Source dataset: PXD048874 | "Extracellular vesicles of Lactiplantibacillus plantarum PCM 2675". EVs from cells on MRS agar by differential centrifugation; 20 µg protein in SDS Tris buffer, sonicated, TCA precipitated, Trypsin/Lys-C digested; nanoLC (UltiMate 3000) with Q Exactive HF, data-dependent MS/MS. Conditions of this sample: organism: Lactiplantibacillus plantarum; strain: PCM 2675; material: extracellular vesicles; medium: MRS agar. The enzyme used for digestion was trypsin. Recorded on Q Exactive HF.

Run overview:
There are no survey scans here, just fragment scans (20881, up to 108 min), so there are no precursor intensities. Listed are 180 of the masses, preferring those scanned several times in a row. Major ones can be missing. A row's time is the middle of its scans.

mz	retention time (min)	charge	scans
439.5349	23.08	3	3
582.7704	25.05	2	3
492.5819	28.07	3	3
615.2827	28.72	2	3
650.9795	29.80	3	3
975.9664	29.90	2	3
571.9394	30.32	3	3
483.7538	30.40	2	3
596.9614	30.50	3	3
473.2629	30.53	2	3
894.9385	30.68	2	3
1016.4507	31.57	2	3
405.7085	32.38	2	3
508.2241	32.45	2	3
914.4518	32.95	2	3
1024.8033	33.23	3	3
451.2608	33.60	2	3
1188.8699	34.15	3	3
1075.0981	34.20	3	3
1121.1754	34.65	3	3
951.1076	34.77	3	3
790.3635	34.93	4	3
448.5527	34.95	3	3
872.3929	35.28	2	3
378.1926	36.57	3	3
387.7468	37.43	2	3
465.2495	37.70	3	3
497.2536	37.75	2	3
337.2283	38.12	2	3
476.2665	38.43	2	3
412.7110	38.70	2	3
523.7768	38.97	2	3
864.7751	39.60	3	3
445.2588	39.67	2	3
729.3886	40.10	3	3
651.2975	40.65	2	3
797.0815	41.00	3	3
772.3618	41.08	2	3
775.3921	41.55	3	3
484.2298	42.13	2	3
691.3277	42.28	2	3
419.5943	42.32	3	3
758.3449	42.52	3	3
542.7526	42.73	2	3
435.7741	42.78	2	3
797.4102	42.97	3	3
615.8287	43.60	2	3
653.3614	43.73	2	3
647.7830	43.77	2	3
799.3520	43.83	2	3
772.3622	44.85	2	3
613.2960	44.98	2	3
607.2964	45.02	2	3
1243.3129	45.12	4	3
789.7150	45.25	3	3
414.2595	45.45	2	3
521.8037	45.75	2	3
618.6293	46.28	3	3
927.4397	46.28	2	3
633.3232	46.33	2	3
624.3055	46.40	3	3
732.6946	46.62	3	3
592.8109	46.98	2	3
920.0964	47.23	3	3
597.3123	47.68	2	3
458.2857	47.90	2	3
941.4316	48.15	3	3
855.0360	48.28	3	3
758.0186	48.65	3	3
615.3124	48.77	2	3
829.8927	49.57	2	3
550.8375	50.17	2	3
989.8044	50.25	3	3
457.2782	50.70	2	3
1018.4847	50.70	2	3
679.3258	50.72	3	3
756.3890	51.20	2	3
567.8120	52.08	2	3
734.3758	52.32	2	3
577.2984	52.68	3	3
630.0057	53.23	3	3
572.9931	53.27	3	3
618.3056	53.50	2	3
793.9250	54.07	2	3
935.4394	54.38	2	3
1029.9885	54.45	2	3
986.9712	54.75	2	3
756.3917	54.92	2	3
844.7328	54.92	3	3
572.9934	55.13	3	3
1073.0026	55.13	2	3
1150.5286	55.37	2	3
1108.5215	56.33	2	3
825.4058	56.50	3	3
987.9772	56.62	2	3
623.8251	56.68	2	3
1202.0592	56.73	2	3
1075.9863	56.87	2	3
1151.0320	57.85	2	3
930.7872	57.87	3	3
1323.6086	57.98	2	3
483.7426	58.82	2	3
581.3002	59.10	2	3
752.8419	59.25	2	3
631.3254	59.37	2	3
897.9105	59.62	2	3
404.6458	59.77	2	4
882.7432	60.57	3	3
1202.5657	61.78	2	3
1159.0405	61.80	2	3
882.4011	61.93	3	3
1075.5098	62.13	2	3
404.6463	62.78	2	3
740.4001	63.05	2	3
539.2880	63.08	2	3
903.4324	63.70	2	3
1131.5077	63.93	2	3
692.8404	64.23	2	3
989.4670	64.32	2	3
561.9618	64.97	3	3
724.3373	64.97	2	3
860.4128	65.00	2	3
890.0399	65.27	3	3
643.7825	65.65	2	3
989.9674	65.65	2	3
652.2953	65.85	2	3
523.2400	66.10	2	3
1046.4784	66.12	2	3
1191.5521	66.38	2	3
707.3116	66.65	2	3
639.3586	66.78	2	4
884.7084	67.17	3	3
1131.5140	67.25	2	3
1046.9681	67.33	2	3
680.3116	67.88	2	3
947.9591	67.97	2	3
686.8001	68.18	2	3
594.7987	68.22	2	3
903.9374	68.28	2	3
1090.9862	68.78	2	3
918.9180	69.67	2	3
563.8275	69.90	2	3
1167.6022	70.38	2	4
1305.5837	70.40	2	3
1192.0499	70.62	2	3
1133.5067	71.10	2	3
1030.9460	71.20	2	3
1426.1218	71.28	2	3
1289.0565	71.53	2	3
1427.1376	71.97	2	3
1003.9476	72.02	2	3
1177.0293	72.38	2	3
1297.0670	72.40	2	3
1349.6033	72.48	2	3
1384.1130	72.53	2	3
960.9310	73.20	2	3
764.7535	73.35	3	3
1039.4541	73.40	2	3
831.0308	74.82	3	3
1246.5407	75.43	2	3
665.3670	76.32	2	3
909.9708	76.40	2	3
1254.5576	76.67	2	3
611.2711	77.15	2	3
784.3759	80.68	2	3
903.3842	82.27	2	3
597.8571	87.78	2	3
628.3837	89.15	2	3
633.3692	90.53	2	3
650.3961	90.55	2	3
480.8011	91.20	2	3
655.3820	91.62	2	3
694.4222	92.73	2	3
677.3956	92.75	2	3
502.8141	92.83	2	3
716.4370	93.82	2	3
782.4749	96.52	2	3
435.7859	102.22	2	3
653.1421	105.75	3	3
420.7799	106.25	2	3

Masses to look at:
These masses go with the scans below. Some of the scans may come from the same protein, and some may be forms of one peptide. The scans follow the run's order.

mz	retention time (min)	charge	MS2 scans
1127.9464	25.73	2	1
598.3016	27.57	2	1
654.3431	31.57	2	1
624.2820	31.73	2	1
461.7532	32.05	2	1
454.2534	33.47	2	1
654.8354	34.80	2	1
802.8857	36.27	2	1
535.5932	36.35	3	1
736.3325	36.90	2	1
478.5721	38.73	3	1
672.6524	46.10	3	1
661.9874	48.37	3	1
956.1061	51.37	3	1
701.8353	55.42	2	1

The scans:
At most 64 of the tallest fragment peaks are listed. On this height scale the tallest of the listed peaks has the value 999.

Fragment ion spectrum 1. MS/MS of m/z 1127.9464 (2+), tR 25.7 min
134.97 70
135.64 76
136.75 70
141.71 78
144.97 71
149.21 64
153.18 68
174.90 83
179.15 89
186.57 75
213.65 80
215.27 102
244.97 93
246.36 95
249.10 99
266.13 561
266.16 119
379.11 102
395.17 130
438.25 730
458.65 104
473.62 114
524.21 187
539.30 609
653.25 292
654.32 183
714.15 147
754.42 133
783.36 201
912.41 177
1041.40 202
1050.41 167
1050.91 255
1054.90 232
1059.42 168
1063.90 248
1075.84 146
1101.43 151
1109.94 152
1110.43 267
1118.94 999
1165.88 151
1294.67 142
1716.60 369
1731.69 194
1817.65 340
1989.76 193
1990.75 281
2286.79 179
Identified fragments: y4 at 438.25; y5 at 539.30; y6 at 654.32; y7 at 783.36; y8 at 912.41; y15 at 1731.69; y17 at 1989.76; y18 2+ at 1059.42; b2 at 266.13; b3 at 395.17; b4 at 524.21; b5 at 653.25; b14 at 1716.60; b15 at 1817.65; b18 2+ at 1054.90; y2-H2O at 266.16; y18-H2O 2+ at 1050.41; y18-NH3 2+ at 1050.91; b2-NH3 at 249.10; precursor-H2O 2+ at 1118.94
Best hit: HQEEESETEEDEEDTPGHK - firm

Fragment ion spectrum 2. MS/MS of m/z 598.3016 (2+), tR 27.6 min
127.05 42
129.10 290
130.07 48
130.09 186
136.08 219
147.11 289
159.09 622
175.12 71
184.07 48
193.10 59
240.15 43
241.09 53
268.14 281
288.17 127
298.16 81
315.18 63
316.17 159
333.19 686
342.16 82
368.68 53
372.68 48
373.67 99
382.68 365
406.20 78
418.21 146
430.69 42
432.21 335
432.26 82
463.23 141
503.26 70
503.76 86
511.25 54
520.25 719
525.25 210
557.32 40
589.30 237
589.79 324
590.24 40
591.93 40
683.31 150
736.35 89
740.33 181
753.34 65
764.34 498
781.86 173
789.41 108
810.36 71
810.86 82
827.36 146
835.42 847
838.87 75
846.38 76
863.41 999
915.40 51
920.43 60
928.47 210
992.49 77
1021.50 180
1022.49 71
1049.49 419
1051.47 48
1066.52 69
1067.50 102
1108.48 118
Identified fragments: y1 at 147.11; y2 at 333.19; y3 at 432.26; y8 at 928.47; b2 at 268.14; b7 at 764.34; b7 2+ at 382.68; b8 at 863.41; b8 2+ at 432.21; b9 at 1049.49; b9 2+ at 525.25; y1-H2O at 129.10; y1-NH3 at 130.09; y2-H2O at 315.18; y2-NH3 at 316.17; b7-H2O 2+ at 373.67; b8-NH3 at 846.38; a2 at 240.15; a7 at 736.35; a8 at 835.42; precursor-H2O 2+ at 589.30; precursor-NH3 2+ at 589.79; immonium W at 159.09
Best hit: (-17.03)-QRHGSSQVWK - good

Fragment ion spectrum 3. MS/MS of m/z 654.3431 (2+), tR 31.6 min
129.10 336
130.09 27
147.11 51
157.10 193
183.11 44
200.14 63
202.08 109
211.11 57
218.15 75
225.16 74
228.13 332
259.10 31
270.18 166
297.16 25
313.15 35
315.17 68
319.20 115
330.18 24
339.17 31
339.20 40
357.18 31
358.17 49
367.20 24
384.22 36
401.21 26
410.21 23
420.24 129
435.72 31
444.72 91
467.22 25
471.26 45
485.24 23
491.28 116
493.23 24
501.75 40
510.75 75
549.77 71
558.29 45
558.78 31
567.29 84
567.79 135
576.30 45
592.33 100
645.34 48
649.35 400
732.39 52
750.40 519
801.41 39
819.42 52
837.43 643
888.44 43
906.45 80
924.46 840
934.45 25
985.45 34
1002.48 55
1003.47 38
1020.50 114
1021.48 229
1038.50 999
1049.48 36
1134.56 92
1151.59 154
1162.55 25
Identified fragments: y1 at 147.11; y2 at 218.15; y3 at 319.20; y4 at 420.24; y5 at 491.28; y6 at 592.33; y7 at 649.35; y8 at 750.40; y9 at 837.43; y10 at 924.46; y11 at 1038.50; y12 at 1151.59; y12 2+ at 576.30; b2 at 157.10; b3 at 270.18; b4 at 384.22; b5 at 471.26; b6 at 558.29; b10 at 888.44; y1-NH3 at 130.09; y2-H2O at 200.14; y8-H2O at 732.39; y9-H2O at 819.42; y9-H2O 2+ at 410.21; y10-H2O at 906.45; y11-H2O at 1020.50; y11-NH3 at 1021.48; y11-H2O 2+ at 510.75; y12-NH3 at 1134.56; y12-H2O 2+ at 567.29; y12-NH3 2+ at 567.79; b4-NH3 at 367.20; a2 at 129.10; precursor-H2O 2+ at 645.34; internal-NS at 202.08; internal-IN at 228.13; internal-INS-H2O at 297.16; internal-INS at 315.17
Best hit: GVINSSTGTATTAK - firm

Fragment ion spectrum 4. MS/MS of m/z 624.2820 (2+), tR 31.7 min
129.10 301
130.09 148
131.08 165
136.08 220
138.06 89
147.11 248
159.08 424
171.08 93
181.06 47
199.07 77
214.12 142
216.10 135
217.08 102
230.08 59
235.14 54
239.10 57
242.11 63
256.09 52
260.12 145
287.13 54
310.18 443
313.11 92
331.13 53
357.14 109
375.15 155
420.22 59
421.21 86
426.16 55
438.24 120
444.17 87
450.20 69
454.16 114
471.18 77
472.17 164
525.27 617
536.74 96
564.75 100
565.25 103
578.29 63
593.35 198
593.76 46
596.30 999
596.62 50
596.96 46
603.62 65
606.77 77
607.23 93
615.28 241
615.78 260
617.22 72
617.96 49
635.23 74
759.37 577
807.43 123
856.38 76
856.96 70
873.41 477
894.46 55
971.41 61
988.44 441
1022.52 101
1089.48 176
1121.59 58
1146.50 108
Identified fragments: y1 at 147.11; y2 at 310.18; y3 at 438.24; y4 at 525.27; y5 at 596.30; y6 at 759.37; y7 at 873.41; y8 at 988.44; y9 at 1089.48; y10 at 1146.50; b2 at 159.08; b3 at 260.12; b4 at 375.15; y1-H2O at 129.10; y1-NH3 at 130.09; y3-H2O at 420.22; y3-NH3 at 421.21; y5-H2O at 578.29; y7-NH3 at 856.38; y8-NH3 at 971.41; y10-H2O 2+ at 564.75; b3-H2O at 242.11; b4-H2O at 357.14; b5-H2O at 471.18; b5-NH3 at 472.17; b6-NH3 at 635.23; a2 at 131.08; precursor-H2O 2+ at 615.28; internal-TD-H2O at 199.07; internal-SQ at 216.10; internal-TD at 217.08; internal-DN at 230.08; internal-ASQ at 287.13; internal-TDN-H2O at 313.11; internal-TDN at 331.13; internal-YASQ at 450.20; immonium Y at 136.08; y10-H2O 2+ isotope at 565.25; precursor-H2O 2+ isotope at 615.78
Best hit: TGTDNYASQYK - firm

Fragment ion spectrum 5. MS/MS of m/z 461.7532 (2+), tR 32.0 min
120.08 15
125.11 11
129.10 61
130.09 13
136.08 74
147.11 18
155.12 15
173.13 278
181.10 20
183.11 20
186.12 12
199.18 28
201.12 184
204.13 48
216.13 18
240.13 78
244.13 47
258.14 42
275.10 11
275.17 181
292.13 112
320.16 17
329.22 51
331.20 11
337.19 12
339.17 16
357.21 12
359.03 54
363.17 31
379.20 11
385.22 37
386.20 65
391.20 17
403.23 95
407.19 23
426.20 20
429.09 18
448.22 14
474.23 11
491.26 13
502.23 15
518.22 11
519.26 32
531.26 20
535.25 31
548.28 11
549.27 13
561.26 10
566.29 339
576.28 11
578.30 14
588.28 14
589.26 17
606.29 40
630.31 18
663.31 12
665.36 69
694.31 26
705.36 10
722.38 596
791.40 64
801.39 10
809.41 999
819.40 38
Identified fragments: y1 at 147.11; y2 at 204.13; y3 at 275.17; y4 at 403.23; y5 at 566.29; y6 at 665.36; y7 at 722.38; y8 at 809.41; b2 at 201.12; b3 at 258.14; b4 at 357.21; y1-H2O at 129.10; y1-NH3 at 130.09; y2-H2O at 186.12; y4-H2O at 385.22; y4-NH3 at 386.20; y5-NH3 at 549.27; y7-NH3 at 705.36; y8-H2O at 791.40; b2-H2O at 183.11; b3-H2O at 240.13; a2 at 173.13; a4 at 329.22; internal-SGV at 244.13; internal-YQ at 292.13; internal-GVY at 320.16; internal-YQA at 363.17; internal-VYQ at 391.20; internal-SGVY at 407.19; internal-GVYQ at 448.22; immonium Y at 136.08
Best hit: ISGVYQAGK - firm

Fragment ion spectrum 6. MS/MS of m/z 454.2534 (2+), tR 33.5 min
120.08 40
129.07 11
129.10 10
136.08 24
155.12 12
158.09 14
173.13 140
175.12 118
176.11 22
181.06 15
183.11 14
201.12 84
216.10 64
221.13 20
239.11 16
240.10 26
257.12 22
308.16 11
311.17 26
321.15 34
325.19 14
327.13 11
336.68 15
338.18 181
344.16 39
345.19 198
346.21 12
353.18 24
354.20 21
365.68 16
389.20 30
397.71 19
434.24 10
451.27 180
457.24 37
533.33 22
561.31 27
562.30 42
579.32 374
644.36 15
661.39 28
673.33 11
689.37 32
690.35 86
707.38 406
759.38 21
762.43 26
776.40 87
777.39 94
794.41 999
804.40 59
Identified fragments: y1 at 175.12; y2 at 338.18; y3 at 451.27; y4 at 579.32; y5 at 707.38; y5 2+ at 354.20; y6 at 794.41; y6 2+ at 397.71; b2 at 201.12; b4 at 457.24; y1-NH3 at 158.09; y2-NH3 at 321.15; y3-NH3 at 434.24; y4-H2O at 561.31; y4-NH3 at 562.30; y5-NH3 at 690.35; y6-H2O at 776.40; y6-NH3 at 777.39; y6-NH3 2+ at 389.20; b2-H2O at 183.11; b3-H2O at 311.17; a2 at 173.13; internal-SQ at 216.10; internal-QQ at 257.12; internal-SQQ at 344.16; immonium Y at 136.08
Best hit: ISQQIYR - firm

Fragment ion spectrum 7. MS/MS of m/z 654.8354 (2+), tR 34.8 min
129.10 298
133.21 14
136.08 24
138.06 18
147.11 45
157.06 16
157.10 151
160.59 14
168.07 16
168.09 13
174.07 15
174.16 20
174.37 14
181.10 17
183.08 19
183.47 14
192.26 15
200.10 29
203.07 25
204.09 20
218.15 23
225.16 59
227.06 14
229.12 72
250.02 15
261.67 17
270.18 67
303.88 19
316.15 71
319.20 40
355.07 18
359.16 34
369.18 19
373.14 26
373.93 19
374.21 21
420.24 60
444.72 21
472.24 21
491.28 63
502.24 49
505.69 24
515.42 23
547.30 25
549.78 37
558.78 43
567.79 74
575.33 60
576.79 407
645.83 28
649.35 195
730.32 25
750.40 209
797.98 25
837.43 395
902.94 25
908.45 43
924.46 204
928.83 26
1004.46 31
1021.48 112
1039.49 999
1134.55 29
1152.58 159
Against scan 3, the neutral mass is about 0.98 Da heavier. Shared peaks include that scan's y2, y3, y4, y5, y7, y8, y9 and y10. Shifted by that mass, divided by the ion's charge: that scan's b5 to 472.24, y11 to 1039.49, y12 to 1152.58, y12 2+ to 576.79.
Identified fragments: y1 at 147.11; y2 at 218.15; y3 at 319.20; y4 at 420.24; y5 at 491.28; y7 at 649.35; y8 at 750.40; y9 at 837.43; y10 at 924.46; y11 at 1039.49; y12 at 1152.58; y12 2+ at 576.79; b2 at 157.10; b3 at 270.18; b5 at 472.24; y11-H2O at 1021.48; y12-H2O at 1134.55; y12-H2O 2+ at 567.79; a2 at 129.10; precursor-H2O 2+ at 645.83; internal-N(+0.98)S at 203.07; internal-IN(+0.98) at 229.12; internal-IN(+0.98)S at 316.15
Best hit: GVIN(+0.98)SSTGTATTAK - firm

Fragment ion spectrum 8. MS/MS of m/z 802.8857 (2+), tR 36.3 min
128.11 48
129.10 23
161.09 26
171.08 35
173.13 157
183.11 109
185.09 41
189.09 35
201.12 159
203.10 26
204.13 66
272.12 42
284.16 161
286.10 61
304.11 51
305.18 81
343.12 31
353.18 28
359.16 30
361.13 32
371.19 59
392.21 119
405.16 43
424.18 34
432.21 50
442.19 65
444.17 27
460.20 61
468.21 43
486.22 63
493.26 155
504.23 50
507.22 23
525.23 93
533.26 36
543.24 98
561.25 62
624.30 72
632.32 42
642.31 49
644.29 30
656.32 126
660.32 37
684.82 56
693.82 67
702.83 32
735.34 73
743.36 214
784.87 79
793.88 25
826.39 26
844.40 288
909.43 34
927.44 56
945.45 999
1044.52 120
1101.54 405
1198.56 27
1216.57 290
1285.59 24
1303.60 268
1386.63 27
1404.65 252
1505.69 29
Identified fragments: y2 at 204.13; y3 at 305.18; y4 at 392.21; y5 at 493.26; y6 at 656.32; y7 at 743.36; y8 at 844.40; y9 at 945.45; y10 at 1044.52; y11 at 1101.54; y12 at 1216.57; y13 at 1303.60; y14 at 1404.65; y14 2+ at 702.83; y15 at 1505.69; b2 at 201.12; b5 at 504.23; b6 at 561.25; b7 at 660.32; y1-H2O at 129.10; y8-H2O at 826.39; y9-H2O at 927.44; y12-H2O at 1198.56; y13-H2O at 1285.59; y14-H2O at 1386.63; y14-H2O 2+ at 693.82; b2-H2O at 183.11; b3-H2O at 284.16; b4-H2O at 371.19; b5-H2O at 486.22; b6-H2O at 543.24; b7-H2O at 642.31; a2 at 173.13; a6 at 533.26; a7 at 632.32; precursor-H2O 2+ at 793.88; internal-TS-CO at 161.09; internal-TS-H2O at 171.08; internal-TT-H2O at 185.09; internal-TS at 189.09; internal-TT at 203.10; internal-DGV at 272.12; internal-TSD-H2O at 286.10; internal-TSD at 304.11; internal-SDGV at 359.16; internal-TSDG at 361.13; internal-TTSD at 405.16
Best hit: VTTSDGVTTSYTSTGK - firm

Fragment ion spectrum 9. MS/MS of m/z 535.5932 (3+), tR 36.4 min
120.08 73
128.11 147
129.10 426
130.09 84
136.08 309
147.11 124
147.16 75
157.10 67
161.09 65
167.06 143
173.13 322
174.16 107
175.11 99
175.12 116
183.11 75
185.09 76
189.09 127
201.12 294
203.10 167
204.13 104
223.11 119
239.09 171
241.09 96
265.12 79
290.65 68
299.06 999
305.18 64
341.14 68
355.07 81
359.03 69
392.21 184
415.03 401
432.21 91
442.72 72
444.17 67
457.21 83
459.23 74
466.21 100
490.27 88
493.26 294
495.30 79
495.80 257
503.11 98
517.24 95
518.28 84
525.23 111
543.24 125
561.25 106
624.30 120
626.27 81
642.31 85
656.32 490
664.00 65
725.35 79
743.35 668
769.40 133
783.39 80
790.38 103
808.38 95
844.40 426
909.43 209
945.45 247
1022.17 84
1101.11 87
The same neutral mass as scan 8, at another charge and at about the same time. The peaks in common include scan 8's y2, y3, y4, y5, y6, y7, y8 and y9.
Identified fragments: y1 at 147.11; y2 at 204.13; y3 at 305.18; y4 at 392.21; y5 at 493.26; y6 at 656.32; y7 at 743.35; y8 at 844.40; y9 at 945.45; b2 at 201.12; b6 at 561.25; y1-H2O at 129.10; y1-NH3 at 130.09; y7-H2O at 725.35; b2-H2O at 183.11; b6-H2O at 543.24; b7-H2O at 642.31; a2 at 173.13; immonium Y at 136.08
Best hit: VTTSDGVTTSYTSTGK - firm

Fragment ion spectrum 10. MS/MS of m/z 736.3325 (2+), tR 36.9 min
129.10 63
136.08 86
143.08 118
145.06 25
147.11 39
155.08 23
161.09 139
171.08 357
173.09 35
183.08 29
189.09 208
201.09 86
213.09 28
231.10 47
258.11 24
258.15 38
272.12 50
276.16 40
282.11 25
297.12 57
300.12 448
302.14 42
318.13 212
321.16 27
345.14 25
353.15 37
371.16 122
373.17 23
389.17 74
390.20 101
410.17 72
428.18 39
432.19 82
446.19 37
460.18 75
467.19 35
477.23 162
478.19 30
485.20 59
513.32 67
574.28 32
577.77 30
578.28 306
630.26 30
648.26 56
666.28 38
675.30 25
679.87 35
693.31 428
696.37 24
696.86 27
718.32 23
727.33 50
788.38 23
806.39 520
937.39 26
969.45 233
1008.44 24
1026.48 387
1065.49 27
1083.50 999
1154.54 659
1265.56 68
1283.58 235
Identified fragments: y1 at 147.11; y2 at 276.16; y3 at 390.20; y4 at 477.23; y5 at 578.28; y6 at 693.31; y7 at 806.39; y8 at 969.45; y9 at 1026.48; y10 at 1083.50; y11 at 1154.54; y11 2+ at 577.77; y12 at 1283.58; b2 at 189.09; b3 at 318.13; b4 at 389.17; b5 at 446.19; b7 at 666.28; y1-H2O at 129.10; y2-H2O at 258.15; y3-NH3 at 373.17; y6-H2O at 675.30; y7-H2O at 788.38; y10-H2O at 1065.49; y12-H2O at 1265.56; b2-H2O at 171.08; b3-H2O at 300.12; b4-H2O at 371.16; b5-H2O at 428.18; b6-H2O at 485.20; b7-H2O at 648.26; a2 at 161.09; precursor-H2O 2+ at 727.33; internal-EA-CO at 173.09; internal-EA-H2O at 183.08; internal-EA at 201.09; internal-TE-H2O at 213.09; internal-TE at 231.10; internal-EAG at 258.11; internal-TEA at 302.14; immonium Y at 136.08
Best hit: STEAGGYLDTSNEK - firm

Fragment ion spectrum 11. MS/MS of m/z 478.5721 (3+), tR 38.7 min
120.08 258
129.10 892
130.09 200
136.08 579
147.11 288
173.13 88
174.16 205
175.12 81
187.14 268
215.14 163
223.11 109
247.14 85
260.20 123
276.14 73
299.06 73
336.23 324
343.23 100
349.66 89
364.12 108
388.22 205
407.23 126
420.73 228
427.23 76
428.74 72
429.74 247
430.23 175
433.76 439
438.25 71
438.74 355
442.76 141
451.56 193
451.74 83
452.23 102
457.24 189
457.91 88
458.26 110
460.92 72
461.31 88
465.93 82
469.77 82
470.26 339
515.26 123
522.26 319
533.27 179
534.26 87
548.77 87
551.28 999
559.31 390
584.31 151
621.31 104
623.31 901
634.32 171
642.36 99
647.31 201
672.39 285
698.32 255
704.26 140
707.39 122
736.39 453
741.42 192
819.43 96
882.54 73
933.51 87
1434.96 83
Identified fragments: y1 at 147.11; y2 at 260.20; y3 at 407.23; y4 at 522.26; y5 at 623.31; y6 at 736.39; b4 at 388.22; b5 at 551.28; b5 2+ at 276.14; b6 at 698.32; b6 2+ at 349.66; y1-H2O at 129.10; y1-NH3 at 130.09; y3-CH4SO at 343.23; y4-CH4SO at 458.26; y5-CH4SO at 559.31; y6-CH4SO at 672.39; y7-CH4SO at 819.43; b5-H2O at 533.27; b5-NH3 at 534.26; b6-CH4SO at 634.32; precursor-CH4SO 3+ at 457.24; internal-TDM(+15.99) at 364.12; immonium Y at 136.08
Best hit: KSTAYM(+15.99)ITDM(+15.99)LK - firm

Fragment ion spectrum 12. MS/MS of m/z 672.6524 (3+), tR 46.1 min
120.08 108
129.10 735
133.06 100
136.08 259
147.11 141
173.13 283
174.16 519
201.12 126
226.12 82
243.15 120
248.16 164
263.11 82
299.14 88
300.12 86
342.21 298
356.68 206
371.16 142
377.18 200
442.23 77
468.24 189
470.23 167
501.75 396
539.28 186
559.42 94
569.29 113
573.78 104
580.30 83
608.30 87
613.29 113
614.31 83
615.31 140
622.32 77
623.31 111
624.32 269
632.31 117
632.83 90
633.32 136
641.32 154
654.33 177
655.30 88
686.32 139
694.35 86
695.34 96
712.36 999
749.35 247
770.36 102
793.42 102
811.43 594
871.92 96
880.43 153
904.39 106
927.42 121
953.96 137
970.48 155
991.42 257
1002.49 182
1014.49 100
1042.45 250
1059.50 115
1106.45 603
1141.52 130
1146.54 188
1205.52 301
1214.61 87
Identified fragments: y1 at 147.11; y2 at 248.16; y4 at 468.24; y5 at 539.28; y6 at 686.32; y7 at 904.39; y8 at 991.42; y9 at 1106.45; y10 at 1205.52; b2 at 243.15; b3 at 342.21; b6 at 641.32; b7 at 712.36; b7 2+ at 356.68; b8 at 811.43; y1-H2O at 129.10; y6-CH4SO at 622.32; y8-CH4SO at 927.42; y9-CH4SO at 1042.45; y10-CH4SO at 1141.52; b2-NH3 at 226.12; b6-H2O at 623.31; b7-H2O at 694.35; b7-NH3 at 695.34; b8-H2O at 793.42; internal-PSD at 300.12; internal-PSDA at 371.16; internal-PSDAV at 470.23; internal-PSDAVV at 569.29; immonium Y at 136.08
Best hit: NKVPSDAVVDSW(+31.99)M(+15.99)AGYTK - good

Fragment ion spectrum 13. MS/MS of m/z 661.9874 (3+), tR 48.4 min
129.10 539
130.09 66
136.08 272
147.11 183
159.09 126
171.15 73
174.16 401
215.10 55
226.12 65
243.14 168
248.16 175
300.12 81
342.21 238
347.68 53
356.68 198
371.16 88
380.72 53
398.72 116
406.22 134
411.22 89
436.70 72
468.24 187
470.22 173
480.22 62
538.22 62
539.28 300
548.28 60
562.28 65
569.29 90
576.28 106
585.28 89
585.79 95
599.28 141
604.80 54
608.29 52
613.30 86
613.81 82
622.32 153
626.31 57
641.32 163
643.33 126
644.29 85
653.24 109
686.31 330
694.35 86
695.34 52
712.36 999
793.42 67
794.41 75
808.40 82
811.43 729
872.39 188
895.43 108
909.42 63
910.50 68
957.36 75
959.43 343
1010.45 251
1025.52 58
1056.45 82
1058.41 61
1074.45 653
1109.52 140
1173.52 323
Relative to scan 12, this peptide measures about 31.99 Da lighter. Shared peaks include scan 12's b7, b7 2+, b8, y1, y2, y4, y5 and y6. Shifted by that mass: scan 12's y7 to 872.39, y8 to 959.43, y9 to 1074.45, y10 to 1173.52.
Identified fragments: y1 at 147.11; y2 at 248.16; y3 at 411.22; y4 at 468.24; y5 at 539.28; y6 at 686.31; y7 at 872.39; y7 2+ at 436.70; y8 at 959.43; y8 2+ at 480.22; y9 at 1074.45; y10 at 1173.52; b2 at 243.14; b3 at 342.21; b6 at 641.32; b7 at 712.36; b7 2+ at 356.68; b8 at 811.43; b8 2+ at 406.22; b9 at 910.50; b10 at 1025.52; y1-H2O at 129.10; y1-NH3 at 130.09; y6-CH4SO at 622.32; y7-CH4SO at 808.40; y8-CH4SO at 895.43; y9-CH4SO at 1010.45; y9-H2O at 1056.45; y10-CH4SO at 1109.52; b2-NH3 at 226.12; b7-H2O at 694.35; b7-NH3 at 695.34; b7-H2O 2+ at 347.68; b8-H2O at 793.42; b8-NH3 at 794.41; internal-VD at 215.10; internal-PSD at 300.12; internal-PSDA at 371.16; internal-PSDAV at 470.22; internal-PSDAVV at 569.29; immonium Y at 136.08; immonium W at 159.09
Best hit: NKVPSDAVVDSWM(+15.99)AGYTK - firm

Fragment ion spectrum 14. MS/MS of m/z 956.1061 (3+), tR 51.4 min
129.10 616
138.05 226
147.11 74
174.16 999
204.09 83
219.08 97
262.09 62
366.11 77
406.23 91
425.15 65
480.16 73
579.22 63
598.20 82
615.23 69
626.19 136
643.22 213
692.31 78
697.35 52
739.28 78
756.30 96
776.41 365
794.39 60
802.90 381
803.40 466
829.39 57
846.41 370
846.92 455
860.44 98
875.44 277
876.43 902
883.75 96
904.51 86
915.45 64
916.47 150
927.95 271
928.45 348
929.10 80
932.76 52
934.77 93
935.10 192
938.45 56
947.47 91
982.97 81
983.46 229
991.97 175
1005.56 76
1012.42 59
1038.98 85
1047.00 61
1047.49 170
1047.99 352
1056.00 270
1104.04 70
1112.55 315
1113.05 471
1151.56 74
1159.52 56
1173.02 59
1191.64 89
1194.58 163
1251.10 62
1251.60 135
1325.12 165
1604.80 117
Identified fragments: y1 at 147.11; y4 at 406.23; y8 at 776.41; y9 at 904.51; y10 at 1005.56; y11 at 1191.64; y13 2+ at 697.35; y15 at 1604.80; y15 2+ at 802.90; y16 2+ at 846.41; y17 2+ at 927.95; y18 2+ at 991.97; y19 2+ at 1056.00; y20 2+ at 1112.55; y22 2+ at 1251.10; b2 at 219.08; b3 at 366.11; b4 at 480.16; b5 at 643.22; b6 at 756.30; b8 at 1012.42; y1-H2O at 129.10; y15-NH3 2+ at 794.39; y18-H2O 2+ at 982.97; y18-NH3 2+ at 983.46; y19-H2O 2+ at 1047.00; y19-NH3 2+ at 1047.49; y20-NH3 2+ at 1104.04; b5-CH4SO at 579.22; b5-NH3 at 626.19; b6-CH4SO at 692.31; b6-NH3 at 739.28; a5 at 615.23; precursor-CH4SO 3+ at 934.77; internal-M(+15.99)NY at 425.15; y15 2+ isotope at 803.40; y16 2+ isotope at 846.92; y17 2+ isotope at 928.45; precursor-CH4SO 3+ isotope at 935.10; y19-NH3 2+ isotope at 1047.99; y20 2+ isotope at 1113.05; y22 2+ isotope at 1251.60
Best hit: AM(+15.99)M(+15.99)NYLQQYSPNSDWTKPSSVGTTK - firm

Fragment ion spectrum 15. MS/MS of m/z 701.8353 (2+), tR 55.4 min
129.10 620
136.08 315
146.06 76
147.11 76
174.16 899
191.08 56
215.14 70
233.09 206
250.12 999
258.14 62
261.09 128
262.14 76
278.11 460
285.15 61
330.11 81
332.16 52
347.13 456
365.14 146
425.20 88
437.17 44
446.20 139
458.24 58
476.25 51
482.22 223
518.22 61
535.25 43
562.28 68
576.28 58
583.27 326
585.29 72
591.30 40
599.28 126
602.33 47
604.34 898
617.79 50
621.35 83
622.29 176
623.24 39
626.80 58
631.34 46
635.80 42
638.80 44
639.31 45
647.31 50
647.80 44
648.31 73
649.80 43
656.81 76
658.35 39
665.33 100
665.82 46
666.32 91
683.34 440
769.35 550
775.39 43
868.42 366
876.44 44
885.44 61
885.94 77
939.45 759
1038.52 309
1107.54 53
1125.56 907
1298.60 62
Identified fragments: y1 at 147.11; y2 at 262.14; y3 at 425.20; y4 at 482.22; y5 at 583.27; y6 at 769.35; y7 at 868.42; y8 at 939.45; y9 at 1038.52; y10 at 1125.56; b2 at 278.11; b3 at 365.14; b5 at 535.25; y1-H2O at 129.10; y10-H2O at 1107.54; y11-H2O 2+ at 635.80; b2-NH3 at 261.09; b3-H2O at 347.13; b4-H2O at 446.20; b5-NH3 at 518.22; a2 at 250.12; internal-SVA at 258.14; internal-TGYD at 437.17; internal-AVWT at 458.24; immonium Y at 136.08
Best hit: NYSVAVWTGYDK - firm

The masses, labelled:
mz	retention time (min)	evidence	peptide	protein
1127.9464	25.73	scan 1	HQEEESETEEDEEDTPGHK	FLG2 of Homo sapiens, a contaminant
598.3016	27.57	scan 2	(-17.03)-QRHGSSQVWK	FLG2 of Homo sapiens, a contaminant
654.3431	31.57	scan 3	GVINSSTGTATTAK	mrcA
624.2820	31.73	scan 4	TGTDNYASQYK	mrcA
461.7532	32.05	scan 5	ISGVYQAGK	mrcA
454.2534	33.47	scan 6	ISQQIYR	mrcA
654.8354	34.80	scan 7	GVIN(+0.98)SSTGTATTAK	mrcA
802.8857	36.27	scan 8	VTTSDGVTTSYTSTGK	mrcA
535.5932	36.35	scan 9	VTTSDGVTTSYTSTGK	mrcA
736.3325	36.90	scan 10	STEAGGYLDTSNEK	mrcA
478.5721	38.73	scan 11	KSTAYM(+15.99)ITDM(+15.99)LK	mrcA
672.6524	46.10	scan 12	NKVPSDAVVDSW(+31.99)M(+15.99)AGYTK	mrcA
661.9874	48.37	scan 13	NKVPSDAVVDSWM(+15.99)AGYTK	mrcA
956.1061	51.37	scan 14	AM(+15.99)M(+15.99)NYLQQYSPNSDWTKPSSVGTTK	mrcA
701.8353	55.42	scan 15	NYSVAVWTGYDK	mrcA

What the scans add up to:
- Scans 1 and 2: 2 peptides of Filaggrin-2 (FLG2, Q5D862, Homo sapiens), a common contaminant. These scans cover residues 108-126 and 2336-2345 of its 2391 residues.
- Scans 3, 4, 5, 6, 7, 8, 9, 10, 11, 12, 13, 14 and 15: 10 peptides of Multimodular transpeptidase-transglycosylase (mrcA, A0A0G9FBS7, Lactiplantibacillus plantarum). These scans cover residues 518-533 and 538-659 of its 767 residues.